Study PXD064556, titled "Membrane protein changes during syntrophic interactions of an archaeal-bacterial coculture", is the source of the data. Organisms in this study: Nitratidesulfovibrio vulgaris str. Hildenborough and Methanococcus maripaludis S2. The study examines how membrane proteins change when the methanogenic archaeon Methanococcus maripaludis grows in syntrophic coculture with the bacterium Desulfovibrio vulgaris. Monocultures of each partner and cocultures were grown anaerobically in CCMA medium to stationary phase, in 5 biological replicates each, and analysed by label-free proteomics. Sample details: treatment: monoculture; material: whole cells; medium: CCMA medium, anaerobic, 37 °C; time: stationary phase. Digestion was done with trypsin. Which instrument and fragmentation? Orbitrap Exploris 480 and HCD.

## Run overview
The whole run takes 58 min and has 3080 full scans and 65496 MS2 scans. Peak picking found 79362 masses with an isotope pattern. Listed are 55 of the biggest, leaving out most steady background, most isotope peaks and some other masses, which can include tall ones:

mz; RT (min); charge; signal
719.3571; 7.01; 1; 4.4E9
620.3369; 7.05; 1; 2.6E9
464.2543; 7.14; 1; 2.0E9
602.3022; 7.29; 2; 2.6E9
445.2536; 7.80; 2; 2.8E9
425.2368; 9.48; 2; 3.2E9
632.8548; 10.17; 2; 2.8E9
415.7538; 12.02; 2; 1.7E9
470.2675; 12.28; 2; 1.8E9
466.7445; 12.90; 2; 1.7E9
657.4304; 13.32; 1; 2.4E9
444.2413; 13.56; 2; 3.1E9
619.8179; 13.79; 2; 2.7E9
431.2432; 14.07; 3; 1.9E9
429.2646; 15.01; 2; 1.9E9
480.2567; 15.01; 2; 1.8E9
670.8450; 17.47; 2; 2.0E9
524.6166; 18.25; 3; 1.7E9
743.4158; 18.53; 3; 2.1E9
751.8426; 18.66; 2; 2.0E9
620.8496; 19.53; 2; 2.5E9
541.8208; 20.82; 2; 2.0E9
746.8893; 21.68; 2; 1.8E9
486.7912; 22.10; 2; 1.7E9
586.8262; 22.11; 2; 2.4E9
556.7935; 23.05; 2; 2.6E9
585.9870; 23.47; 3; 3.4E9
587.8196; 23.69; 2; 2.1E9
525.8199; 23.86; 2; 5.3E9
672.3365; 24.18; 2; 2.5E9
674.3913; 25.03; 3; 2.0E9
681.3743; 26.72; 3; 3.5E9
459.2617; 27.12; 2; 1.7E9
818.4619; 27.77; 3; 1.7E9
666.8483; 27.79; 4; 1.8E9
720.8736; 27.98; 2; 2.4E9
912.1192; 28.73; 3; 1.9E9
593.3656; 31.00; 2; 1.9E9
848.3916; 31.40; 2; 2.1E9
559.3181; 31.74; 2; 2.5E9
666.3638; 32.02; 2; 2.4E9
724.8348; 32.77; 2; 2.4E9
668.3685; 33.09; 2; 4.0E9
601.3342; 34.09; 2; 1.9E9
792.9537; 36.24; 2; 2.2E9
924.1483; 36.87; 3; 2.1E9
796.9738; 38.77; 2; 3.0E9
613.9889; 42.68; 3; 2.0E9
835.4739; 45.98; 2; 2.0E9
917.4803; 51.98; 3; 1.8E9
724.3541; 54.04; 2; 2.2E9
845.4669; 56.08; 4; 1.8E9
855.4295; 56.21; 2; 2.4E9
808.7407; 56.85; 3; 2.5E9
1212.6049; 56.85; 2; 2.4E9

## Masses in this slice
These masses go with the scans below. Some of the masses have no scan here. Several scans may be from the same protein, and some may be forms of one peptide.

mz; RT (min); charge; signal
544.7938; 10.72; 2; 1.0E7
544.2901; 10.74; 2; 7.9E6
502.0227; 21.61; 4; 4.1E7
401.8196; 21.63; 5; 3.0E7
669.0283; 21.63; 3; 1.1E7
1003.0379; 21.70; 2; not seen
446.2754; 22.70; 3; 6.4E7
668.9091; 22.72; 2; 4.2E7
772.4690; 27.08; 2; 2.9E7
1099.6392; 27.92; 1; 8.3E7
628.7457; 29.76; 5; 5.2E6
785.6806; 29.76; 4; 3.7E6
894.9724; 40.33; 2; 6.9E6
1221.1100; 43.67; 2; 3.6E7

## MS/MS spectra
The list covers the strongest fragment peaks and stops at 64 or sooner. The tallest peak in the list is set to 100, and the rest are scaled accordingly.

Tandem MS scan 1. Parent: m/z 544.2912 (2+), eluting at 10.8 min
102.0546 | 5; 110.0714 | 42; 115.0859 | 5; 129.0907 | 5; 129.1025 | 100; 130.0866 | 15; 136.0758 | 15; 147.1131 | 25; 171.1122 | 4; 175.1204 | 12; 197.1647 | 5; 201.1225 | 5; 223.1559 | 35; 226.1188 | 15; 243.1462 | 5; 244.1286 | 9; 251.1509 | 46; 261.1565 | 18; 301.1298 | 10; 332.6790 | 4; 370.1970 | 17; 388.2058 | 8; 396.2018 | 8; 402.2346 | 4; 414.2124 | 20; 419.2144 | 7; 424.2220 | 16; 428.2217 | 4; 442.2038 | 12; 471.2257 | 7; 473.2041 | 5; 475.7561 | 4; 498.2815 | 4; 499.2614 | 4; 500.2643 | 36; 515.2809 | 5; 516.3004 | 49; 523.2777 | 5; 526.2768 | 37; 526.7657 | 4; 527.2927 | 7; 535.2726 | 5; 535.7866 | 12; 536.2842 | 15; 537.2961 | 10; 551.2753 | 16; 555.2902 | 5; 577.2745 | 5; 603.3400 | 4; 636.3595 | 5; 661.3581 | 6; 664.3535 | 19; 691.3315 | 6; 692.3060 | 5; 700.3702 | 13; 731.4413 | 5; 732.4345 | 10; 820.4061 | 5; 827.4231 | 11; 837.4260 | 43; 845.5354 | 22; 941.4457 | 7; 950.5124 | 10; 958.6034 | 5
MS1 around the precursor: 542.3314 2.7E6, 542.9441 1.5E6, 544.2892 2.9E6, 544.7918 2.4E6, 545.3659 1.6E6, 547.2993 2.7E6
First choice: HLHYIYNK 99%
Annotation: 110.07 = Imm-H, 129.10 = y1-H2O, 130.09 = y1-NH3, 136.08 = Imm-Y, 147.11 = y1, 223.16 = a2, 243.15 = y2-H2O, 244.13 = y2-NH3, 251.15 = b2, 261.16 = y2, 301.13 = int HY, 332.68 = b5++, 370.20 = b3-H2O, 388.21 = b3, 414.21 = b6++, 419.21 = y6++, 424.22 = y3, 471.23 = b7++, 475.76 = y7++, 523.28 = a4, 535.27 = precursor-H2O++, 537.30 = y4, 551.28 = b4, 577.27 = int HYIY, 636.36 = a5, 664.35 = b5, 700.37 = y5, 820.41 = y6-NH3, 827.42 = b6, 837.43 = y6, 941.45 = b7, 950.51 = y7

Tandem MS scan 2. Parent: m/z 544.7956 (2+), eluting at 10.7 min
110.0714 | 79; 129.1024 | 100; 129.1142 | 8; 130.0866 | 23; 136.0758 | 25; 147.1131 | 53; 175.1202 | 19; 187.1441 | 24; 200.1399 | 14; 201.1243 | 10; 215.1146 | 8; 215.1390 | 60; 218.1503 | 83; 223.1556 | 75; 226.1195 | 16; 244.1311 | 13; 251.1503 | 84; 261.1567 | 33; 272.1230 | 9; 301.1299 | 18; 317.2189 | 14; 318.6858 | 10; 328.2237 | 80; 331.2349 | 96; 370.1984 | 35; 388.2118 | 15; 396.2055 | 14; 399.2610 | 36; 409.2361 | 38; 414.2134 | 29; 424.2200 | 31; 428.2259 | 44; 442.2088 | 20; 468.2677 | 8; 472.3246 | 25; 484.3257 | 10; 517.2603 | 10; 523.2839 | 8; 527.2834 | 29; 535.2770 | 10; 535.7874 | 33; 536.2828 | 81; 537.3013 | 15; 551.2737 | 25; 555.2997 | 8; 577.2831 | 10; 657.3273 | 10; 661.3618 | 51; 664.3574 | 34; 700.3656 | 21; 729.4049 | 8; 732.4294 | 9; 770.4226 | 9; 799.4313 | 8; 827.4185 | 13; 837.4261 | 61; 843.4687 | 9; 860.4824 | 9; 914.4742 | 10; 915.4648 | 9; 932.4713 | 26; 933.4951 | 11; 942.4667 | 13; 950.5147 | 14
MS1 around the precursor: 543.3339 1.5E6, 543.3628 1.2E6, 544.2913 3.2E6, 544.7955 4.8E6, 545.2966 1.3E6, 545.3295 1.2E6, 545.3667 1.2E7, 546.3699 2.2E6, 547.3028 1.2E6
First choice: HLHYIYNK selected as M+1 90%
Annotation: 110.07 = Imm-H, 129.10 = y1-H2O, 130.09 = y1-NH3, 136.08 = Imm-Y, 147.11 = y1, 223.16 = a2, 244.13 = y2-NH3, 251.15 = b2, 261.16 = y2, 370.20 = b3-H2O, 388.21 = b3, 414.21 = b6++, 424.22 = y3, 535.28 = precursor-H2O++, 537.30 = y4, 551.27 = b4, 664.36 = b5, 700.37 = y5, 799.43 = a6, 827.42 = b6, 837.43 = y6, 950.51 = y7

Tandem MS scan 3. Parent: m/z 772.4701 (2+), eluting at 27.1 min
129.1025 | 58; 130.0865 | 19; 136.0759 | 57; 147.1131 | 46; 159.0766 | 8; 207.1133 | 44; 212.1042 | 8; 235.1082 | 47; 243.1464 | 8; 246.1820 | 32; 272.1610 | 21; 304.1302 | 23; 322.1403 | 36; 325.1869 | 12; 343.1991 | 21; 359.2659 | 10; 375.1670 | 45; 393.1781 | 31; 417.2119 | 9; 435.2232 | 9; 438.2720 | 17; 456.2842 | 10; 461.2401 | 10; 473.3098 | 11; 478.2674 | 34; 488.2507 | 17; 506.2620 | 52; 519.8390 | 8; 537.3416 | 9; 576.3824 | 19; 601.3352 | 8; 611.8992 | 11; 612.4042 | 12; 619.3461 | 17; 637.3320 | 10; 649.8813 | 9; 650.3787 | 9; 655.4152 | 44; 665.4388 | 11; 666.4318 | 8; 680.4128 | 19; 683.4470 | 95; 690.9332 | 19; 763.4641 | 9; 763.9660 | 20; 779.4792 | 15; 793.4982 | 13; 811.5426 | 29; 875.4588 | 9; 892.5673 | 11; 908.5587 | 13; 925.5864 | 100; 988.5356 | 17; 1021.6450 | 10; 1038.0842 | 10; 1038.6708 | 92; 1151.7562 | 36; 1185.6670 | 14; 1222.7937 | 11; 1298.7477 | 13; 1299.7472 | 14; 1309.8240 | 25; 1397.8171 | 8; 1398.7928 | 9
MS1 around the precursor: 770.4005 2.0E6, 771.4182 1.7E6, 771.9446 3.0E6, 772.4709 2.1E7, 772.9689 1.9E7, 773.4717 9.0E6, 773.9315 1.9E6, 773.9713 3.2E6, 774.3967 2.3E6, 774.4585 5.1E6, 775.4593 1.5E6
First choice: YASALINKPLNLVK 99%
Annotation: 129.10 = y1-H2O, 130.09 = y1-NH3, 136.08 = Imm-Y, 147.11 = y1, 159.08 = int AS, 207.11 = a2, 235.11 = b2, 243.15 = int NK, 246.18 = y2, 272.16 = int SAL, 304.13 = b3-H2O, 322.14 = b3, 325.19 = int PLN, 343.20 = int ASAL, 359.27 = y3, 375.17 = b4-H2O, 393.18 = b4, 438.27 = int PLNL, 456.28 = y4-NH3, 473.31 = y4, 478.27 = a5, 488.25 = b5-H2O, 506.26 = b5, 519.84 = y9++, 537.34 = int PLNLV, 576.38 = y10++, 601.34 = b6-H2O, 611.90 = y11++, 612.40 = y11++ isotope, 619.35 = b6, 649.88 = b12++, 650.38 = b12++ isotope, 655.42 = y12++, 683.45 = y6, 690.93 = y13++, 763.46 = precursor-H2O++, 811.54 = y7, 908.56 = y8-NH3, 925.59 = y8, 1021.65 = y9-NH3, 1038.67 = y9, 1151.76 = y10, 1185.67 = b11, 1222.79 = y11, 1298.75 = b12, 1299.75 = b12 isotope, 1309.82 = y12, 1397.82 = b13

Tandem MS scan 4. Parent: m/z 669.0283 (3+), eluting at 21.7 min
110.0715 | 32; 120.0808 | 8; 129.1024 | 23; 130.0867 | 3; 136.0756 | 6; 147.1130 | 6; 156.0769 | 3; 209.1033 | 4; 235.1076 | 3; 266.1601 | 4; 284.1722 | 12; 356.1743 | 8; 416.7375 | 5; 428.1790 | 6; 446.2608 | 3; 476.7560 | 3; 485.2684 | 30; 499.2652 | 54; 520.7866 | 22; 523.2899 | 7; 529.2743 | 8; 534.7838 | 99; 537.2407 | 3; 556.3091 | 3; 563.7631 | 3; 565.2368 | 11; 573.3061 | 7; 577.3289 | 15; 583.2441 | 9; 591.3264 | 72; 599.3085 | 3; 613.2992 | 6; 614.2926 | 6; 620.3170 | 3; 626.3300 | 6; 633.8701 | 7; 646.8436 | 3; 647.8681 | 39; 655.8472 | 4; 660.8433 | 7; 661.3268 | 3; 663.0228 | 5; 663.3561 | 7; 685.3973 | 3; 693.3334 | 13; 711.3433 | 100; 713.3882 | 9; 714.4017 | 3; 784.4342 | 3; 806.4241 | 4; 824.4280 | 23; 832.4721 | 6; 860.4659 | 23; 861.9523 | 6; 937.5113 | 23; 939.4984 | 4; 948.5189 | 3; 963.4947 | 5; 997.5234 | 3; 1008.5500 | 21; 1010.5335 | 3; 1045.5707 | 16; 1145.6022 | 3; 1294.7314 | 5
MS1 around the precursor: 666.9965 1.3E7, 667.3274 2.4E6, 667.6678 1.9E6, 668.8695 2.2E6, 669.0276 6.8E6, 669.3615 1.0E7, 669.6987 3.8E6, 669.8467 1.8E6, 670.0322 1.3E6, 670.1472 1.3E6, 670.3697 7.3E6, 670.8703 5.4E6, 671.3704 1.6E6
First choice: RKEDAIFHALLPGGSEHK 99%
Annotation: 110.07 = Imm-H, 120.08 = Imm-F, 129.10 = y1-H2O, 130.09 = y1-NH3, 147.11 = y1, 209.10 = int HA, 266.16 = y2-H2O, 284.17 = y2, 356.17 = y7++, 428.18 = int PGGSE, 499.27 = b8++, 529.27 = b4, 534.78 = b9++, 565.24 = int PGGSEH, 573.31 = y11++, 591.33 = b10++, 614.29 = y6, 646.84 = y12++, 647.87 = b11++, 663.02 = precursor-H2O+++, 663.36 = precursor-NH3+++, 685.40 = a6, 693.33 = y7-H2O, 711.34 = y7, 713.39 = b6, 806.42 = y8-H2O, 824.43 = y8, 832.47 = a7, 860.47 = b7, 937.51 = y9, 997.52 = b8, 1008.55 = y10, 1145.60 = y11, 1294.73 = b11

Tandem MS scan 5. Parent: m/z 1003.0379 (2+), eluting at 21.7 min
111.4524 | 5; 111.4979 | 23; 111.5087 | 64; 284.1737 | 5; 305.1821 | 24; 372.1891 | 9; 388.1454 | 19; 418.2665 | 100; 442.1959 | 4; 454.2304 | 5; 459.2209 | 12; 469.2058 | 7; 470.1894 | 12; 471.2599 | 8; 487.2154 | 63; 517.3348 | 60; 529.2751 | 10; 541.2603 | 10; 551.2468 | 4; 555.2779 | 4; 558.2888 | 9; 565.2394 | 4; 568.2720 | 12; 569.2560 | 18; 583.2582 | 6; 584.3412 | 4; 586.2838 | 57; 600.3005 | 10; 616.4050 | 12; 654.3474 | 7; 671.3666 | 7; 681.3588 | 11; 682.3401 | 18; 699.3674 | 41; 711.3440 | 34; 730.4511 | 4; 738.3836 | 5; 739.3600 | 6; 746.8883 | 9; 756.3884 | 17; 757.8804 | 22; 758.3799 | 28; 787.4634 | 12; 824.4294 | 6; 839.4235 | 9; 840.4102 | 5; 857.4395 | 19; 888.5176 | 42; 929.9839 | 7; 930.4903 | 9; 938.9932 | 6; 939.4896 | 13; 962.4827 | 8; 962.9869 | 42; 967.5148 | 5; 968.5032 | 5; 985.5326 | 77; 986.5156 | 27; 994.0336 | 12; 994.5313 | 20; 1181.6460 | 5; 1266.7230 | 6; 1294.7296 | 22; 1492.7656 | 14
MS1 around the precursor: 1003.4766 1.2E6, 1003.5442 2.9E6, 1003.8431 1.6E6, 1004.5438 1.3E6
Same neutral mass as scan 4, at another charge and at about the same time. Shared peaks include that scan's b4, b11, y2, y7 and y8.
First choice: RKEDAIFHALLPGGSEHK 90%
Annotation: 284.17 = y2, 529.28 = b4, 711.34 = y7, 824.43 = y8, 929.98 = b17++, 930.49 = b17++ isotope, 994.03 = precursor-H2O++, 994.53 = precursor-NH3++, 1181.65 = b10, 1294.73 = b11

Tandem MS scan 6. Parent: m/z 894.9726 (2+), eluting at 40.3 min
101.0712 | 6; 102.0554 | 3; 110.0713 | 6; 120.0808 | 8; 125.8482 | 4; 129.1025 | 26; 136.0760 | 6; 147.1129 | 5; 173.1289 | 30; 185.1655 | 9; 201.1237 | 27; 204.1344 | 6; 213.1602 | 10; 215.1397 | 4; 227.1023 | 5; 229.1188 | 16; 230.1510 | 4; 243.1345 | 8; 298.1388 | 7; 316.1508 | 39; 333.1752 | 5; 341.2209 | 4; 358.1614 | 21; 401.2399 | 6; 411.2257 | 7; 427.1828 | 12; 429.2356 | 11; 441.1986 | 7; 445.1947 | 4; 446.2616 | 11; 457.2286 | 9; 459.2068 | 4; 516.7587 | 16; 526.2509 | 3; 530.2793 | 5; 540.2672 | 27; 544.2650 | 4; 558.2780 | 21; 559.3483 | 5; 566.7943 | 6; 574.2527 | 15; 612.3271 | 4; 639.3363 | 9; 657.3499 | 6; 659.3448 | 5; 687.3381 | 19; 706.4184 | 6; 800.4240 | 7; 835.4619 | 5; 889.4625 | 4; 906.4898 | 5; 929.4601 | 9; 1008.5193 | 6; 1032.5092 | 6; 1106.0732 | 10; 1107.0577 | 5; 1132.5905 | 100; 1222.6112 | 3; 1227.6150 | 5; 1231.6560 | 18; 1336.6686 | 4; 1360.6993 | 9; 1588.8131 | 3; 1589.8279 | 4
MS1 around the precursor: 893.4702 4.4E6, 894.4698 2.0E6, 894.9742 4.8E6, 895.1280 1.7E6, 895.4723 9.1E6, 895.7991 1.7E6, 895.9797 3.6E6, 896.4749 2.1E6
First choice: TVDLEVPEAEFIIEGK 99%
Annotation: 102.06 = Imm-E, 120.08 = Imm-F, 129.10 = y1-H2O, 147.11 = y1, 173.13 = a2, 201.12 = b2, 204.13 = y2, 215.14 = int LE-CO, 227.10 = int PE, 229.12 = int DL, 243.13 = int LE, 298.14 = b3-H2O, 316.15 = b3, 333.18 = y3, 358.16 = int DLE, 401.24 = a4, 411.23 = b4-H2O, 427.18 = int PEAE, 429.24 = b4, 446.26 = y4, 457.23 = int VDLE, 530.28 = a5, 540.27 = b5-H2O, 558.28 = b5, 559.35 = y5, 566.79 = y10++, 574.25 = int PEAEF, 639.34 = b6-H2O, 657.35 = b6, 687.34 = int PEAEFI, 706.42 = y6, 835.46 = y7, 889.46 = y8-NH3, 906.49 = y8, 1132.59 = y10, 1231.66 = y11, 1360.70 = y12, 1588.81 = y14, 1589.83 = y14 isotope

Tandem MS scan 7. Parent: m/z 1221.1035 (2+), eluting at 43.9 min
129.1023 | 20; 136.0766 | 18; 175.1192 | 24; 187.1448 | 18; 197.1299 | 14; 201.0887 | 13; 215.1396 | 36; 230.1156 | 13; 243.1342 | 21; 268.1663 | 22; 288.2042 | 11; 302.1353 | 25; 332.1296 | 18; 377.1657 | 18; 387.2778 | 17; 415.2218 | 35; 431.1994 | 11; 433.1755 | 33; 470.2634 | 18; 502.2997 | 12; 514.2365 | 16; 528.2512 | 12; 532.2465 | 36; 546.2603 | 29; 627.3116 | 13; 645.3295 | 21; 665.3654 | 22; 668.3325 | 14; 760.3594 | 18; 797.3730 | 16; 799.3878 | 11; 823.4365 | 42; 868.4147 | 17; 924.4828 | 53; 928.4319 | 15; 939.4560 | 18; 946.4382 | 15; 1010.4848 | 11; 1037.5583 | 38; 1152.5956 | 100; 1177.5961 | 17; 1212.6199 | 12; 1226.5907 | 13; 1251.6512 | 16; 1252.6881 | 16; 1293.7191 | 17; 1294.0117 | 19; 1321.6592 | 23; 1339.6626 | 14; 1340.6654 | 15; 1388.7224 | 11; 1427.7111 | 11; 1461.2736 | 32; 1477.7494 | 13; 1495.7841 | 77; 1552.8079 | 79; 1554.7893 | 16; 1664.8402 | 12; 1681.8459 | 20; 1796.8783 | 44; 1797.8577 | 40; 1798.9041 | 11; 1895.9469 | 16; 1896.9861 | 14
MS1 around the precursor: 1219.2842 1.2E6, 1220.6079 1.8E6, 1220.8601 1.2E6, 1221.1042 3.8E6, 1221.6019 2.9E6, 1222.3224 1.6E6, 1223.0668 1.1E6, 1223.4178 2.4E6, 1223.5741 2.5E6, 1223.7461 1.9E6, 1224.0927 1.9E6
First choice: ITAEMVDEGPFVDITGTYDVIR 99%
Annotation: 136.08 = Imm-Y, 175.12 = y1, 187.14 = a2, 197.13 = b2-H2O, 201.09 = int AE, 215.14 = b2, 268.17 = b3-H2O, 288.20 = y2, 302.14 = int TAE, 332.13 = int AEM, 387.28 = y3, 415.22 = b4, 431.20 = int AEMV, 433.18 = int TAEM, 502.30 = y4, 528.25 = b5-H2O, 546.26 = b5, 645.33 = b6, 665.37 = y5, 760.36 = b7, 823.44 = y7, 924.48 = y8, 1037.56 = y9, 1152.60 = y10, 1251.65 = y11, 1495.78 = y13, 1552.81 = y14, 1664.84 = y15-NH3, 1681.85 = y15, 1796.88 = y16, 1895.95 = y17
Probable second peptide in the scan: AAEAPVEEAAAEEVVEEAAAETQE (2+, m/z 1222.05): 377.17 = y3, 668.33 = b7, 797.37 = b8, 1010.48 = b11

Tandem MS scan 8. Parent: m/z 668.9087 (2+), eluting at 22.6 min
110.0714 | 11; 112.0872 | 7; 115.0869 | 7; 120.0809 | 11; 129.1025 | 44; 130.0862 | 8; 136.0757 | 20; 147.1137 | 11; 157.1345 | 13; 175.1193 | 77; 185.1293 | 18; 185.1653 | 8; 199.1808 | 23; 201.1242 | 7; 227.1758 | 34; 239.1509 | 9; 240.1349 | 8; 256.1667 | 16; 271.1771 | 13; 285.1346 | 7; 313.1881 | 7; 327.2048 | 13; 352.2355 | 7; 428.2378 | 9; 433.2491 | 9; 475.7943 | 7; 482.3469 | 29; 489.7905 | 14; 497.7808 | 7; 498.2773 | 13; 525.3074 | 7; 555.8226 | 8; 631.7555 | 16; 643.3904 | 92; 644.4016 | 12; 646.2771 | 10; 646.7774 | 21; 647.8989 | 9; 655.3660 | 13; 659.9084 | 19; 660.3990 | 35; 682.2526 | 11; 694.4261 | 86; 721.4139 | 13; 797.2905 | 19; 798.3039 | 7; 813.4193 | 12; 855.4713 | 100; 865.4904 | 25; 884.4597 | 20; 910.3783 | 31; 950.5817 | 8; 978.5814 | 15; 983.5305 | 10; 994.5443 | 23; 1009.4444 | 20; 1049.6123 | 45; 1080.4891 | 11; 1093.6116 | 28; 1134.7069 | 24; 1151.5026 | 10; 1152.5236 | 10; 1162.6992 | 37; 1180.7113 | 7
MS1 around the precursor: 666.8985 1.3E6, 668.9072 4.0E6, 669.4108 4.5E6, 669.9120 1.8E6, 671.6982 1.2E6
First choice: ILVRPDGNLAIR 99%
Annotation: 112.09 = Imm-R-NH3, 157.13 = int LA-CO, 175.12 = y1, 185.13 = int LA, 199.18 = a2, 227.18 = b2, 271.18 = y2-NH3, 428.24 = y8++, 433.25 = b8++, 482.35 = b4, 489.79 = b9++, 497.78 = y9-NH3++, 525.31 = b10++, 555.82 = y10++, 643.39 = y6, 659.91 = precursor-H2O++, 660.40 = precursor-NH3++, 694.43 = b6, 855.47 = y8, 865.49 = b8, 950.58 = a9, 978.58 = b9, 994.54 = y9-NH3, 1049.61 = b10, 1093.61 = y10-NH3, 1134.71 = a11, 1162.70 = b11

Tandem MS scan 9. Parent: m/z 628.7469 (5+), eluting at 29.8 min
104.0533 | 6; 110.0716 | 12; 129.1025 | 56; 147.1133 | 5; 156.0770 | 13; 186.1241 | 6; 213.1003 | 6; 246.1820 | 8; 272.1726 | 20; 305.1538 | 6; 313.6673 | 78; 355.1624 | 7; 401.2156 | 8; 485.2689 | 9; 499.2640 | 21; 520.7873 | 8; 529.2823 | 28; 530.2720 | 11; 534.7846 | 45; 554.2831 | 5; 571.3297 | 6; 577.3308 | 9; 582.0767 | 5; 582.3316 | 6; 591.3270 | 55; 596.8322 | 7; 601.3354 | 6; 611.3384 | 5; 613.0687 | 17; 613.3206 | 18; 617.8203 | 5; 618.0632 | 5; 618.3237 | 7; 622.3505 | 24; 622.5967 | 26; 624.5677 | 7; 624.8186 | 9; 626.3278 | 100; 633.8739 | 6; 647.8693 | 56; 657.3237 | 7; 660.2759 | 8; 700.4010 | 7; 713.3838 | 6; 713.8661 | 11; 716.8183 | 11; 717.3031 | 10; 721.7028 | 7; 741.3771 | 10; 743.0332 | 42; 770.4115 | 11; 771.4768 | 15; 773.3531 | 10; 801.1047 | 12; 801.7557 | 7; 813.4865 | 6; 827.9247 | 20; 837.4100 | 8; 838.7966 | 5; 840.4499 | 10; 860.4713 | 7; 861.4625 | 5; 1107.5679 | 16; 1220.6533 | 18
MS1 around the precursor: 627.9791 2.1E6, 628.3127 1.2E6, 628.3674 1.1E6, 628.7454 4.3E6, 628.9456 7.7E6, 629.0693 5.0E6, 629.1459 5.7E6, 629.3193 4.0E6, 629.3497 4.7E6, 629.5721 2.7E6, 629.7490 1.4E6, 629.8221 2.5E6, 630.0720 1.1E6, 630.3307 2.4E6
Compared with scan 4, the neutral mass is about 1134.64 Da heavier. Recurring here: scan 4's b4, b7, b8++, b9++, b10++ and b11++.
First choice: RKEDAIFHALLPGGSEHKLLMGIPQEPR 99%
Annotation: 104.05 = Imm-M, 110.07 = Imm-H, 272.17 = y2, 305.15 = y5-NH3++, 313.67 = y5++, 355.16 = int PQE, 401.22 = y3, 499.26 = b8++, 520.79 = y9++, 529.28 = b4, 534.78 = b9++, 577.33 = y10++, 591.33 = b10++, 626.33 = y5, 647.87 = b11++, 801.10 = b22+++, 838.80 = b23+++, 860.47 = b7, 861.46 = b16++

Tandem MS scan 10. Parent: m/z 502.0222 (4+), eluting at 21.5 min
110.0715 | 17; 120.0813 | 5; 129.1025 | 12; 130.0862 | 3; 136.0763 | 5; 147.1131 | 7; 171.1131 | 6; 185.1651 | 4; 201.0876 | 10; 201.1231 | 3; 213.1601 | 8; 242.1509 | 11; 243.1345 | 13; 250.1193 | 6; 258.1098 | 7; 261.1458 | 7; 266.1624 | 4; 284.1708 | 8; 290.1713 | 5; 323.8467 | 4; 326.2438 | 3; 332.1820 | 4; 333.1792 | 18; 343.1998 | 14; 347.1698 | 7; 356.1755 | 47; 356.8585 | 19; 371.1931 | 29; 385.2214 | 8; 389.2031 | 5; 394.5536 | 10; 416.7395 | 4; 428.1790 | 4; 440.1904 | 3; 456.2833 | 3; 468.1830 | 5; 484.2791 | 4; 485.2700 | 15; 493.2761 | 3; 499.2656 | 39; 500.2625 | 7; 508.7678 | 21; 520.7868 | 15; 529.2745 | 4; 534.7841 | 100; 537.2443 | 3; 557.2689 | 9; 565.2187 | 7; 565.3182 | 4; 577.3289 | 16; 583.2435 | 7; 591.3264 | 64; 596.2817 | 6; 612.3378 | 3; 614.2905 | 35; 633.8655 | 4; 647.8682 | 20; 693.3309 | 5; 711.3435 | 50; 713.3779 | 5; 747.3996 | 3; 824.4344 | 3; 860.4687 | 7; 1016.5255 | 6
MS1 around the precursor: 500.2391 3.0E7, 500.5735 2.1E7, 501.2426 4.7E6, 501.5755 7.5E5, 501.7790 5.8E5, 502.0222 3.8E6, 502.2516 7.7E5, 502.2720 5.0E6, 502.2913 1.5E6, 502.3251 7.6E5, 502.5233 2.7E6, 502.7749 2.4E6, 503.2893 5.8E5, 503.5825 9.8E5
Same neutral mass as scan 5, in a different charge state and at about the same time. Shared peaks include scan 5's b4, y2, y7 and y8.
First choice: RKEDAIFHALLPGGSEHK 99%
Annotation: 110.07 = Imm-H, 120.08 = Imm-F, 129.10 = y1-H2O, 130.09 = y1-NH3, 147.11 = y1, 266.16 = y2-H2O, 284.17 = y2, 333.18 = b8+++, 347.17 = y7-H2O++, 356.18 = y7++, 356.86 = b9+++, 394.55 = b10+++, 428.18 = int PGGSE, 499.27 = b8++, 529.27 = b4, 534.78 = b9++, 557.27 = y5, 591.33 = b10++, 596.28 = y6-H2O, 614.29 = y6, 647.87 = b11++, 693.33 = y7-H2O, 711.34 = y7, 824.43 = y8, 860.47 = b7

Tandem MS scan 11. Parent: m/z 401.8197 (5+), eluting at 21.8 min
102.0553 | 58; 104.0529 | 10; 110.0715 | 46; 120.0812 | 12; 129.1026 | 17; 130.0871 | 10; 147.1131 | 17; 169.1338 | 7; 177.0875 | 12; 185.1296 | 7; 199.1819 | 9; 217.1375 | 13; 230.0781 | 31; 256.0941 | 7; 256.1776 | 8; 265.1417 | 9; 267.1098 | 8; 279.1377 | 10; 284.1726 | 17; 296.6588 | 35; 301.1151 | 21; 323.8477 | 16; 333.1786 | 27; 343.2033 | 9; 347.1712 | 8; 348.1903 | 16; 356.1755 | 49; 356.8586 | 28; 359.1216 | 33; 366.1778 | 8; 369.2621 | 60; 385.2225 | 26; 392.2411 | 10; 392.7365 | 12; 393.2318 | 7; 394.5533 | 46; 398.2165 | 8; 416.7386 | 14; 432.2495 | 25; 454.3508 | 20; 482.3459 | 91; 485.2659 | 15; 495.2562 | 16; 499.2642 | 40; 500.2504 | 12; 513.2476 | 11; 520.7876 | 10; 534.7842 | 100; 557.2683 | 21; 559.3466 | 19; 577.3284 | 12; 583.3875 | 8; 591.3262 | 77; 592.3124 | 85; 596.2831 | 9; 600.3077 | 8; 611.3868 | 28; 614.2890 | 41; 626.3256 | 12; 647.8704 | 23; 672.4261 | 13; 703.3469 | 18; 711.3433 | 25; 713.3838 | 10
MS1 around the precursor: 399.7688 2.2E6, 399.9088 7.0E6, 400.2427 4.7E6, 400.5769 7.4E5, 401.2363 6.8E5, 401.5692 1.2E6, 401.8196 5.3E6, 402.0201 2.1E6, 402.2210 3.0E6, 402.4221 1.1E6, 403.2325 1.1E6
The same neutral mass as scan 4, in a different charge state and at about the same time. Shared peaks include scan 4's b9++, b10++, b11++, y1, y2, y6, y7 and y7++.
First choice: RKEDAIFHALLPGGSEHK 99%
Annotation: 102.06 = Imm-E, 110.07 = Imm-H, 120.08 = Imm-F, 129.10 = y1-H2O, 130.09 = y1-NH3, 147.11 = y1, 185.13 = int AI, 265.14 = b4++, 267.11 = int EH, 279.14 = y5++, 284.17 = y2, 333.18 = b8+++, 347.17 = y7-H2O++, 356.18 = y7++, 356.86 = b9+++, 394.55 = b10+++, 398.22 = precursor-H2O^5, 432.25 = b11+++, 499.26 = b8++, 500.25 = y4, 534.78 = b9++, 557.27 = y5, 591.33 = b10++, 596.28 = y6-H2O, 600.31 = b5, 614.29 = y6, 647.87 = b11++, 711.34 = y7

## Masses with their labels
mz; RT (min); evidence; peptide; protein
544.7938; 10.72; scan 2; HLHYIYNK selected as M+1; Anhydromevalonate phosphate decarboxylase (Q6LXR1)
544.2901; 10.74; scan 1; HLHYIYNK; Anhydromevalonate phosphate decarboxylase (Q6LXR1)
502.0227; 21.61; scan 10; RKEDAIFHALLPGGSEHK; Anhydromevalonate phosphate decarboxylase (Q6LXR1)
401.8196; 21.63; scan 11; RKEDAIFHALLPGGSEHK; Anhydromevalonate phosphate decarboxylase (Q6LXR1)
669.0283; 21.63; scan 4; RKEDAIFHALLPGGSEHK; Anhydromevalonate phosphate decarboxylase (Q6LXR1)
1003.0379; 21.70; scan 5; RKEDAIFHALLPGGSEHK; Anhydromevalonate phosphate decarboxylase (Q6LXR1)
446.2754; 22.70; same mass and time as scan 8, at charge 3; ILVRPDGNLAIR; Anhydromevalonate phosphate decarboxylase (Q6LXR1)
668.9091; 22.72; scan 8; ILVRPDGNLAIR; Anhydromevalonate phosphate decarboxylase (Q6LXR1)
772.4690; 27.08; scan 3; YASALINKPLNLVK; Anhydromevalonate phosphate decarboxylase (Q6LXR1)
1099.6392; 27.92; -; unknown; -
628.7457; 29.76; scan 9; RKEDAIFHALLPGGSEHKLLMGIPQEPR; Anhydromevalonate phosphate decarboxylase (Q6LXR1)
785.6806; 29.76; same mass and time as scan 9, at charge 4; RKEDAIFHALLPGGSEHKLLMGIPQEPR; Anhydromevalonate phosphate decarboxylase (Q6LXR1)
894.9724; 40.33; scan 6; TVDLEVPEAEFIIEGK; Anhydromevalonate phosphate decarboxylase (Q6LXR1)
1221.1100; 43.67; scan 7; ITAEMVDEGPFVDITGTYDVIR; Anhydromevalonate phosphate decarboxylase (Q6LXR1)

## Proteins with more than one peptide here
- Scans 1, 2, 3, 4, 5, 6, 7, 8, 9, 10 and 11: 7 peptides of Anhydromevalonate phosphate decarboxylase (MMP1288, Q6LXR1). These scans cover residues 138-149, 155-162, 198-211, 214-251 and 263-290 of its 425 residues.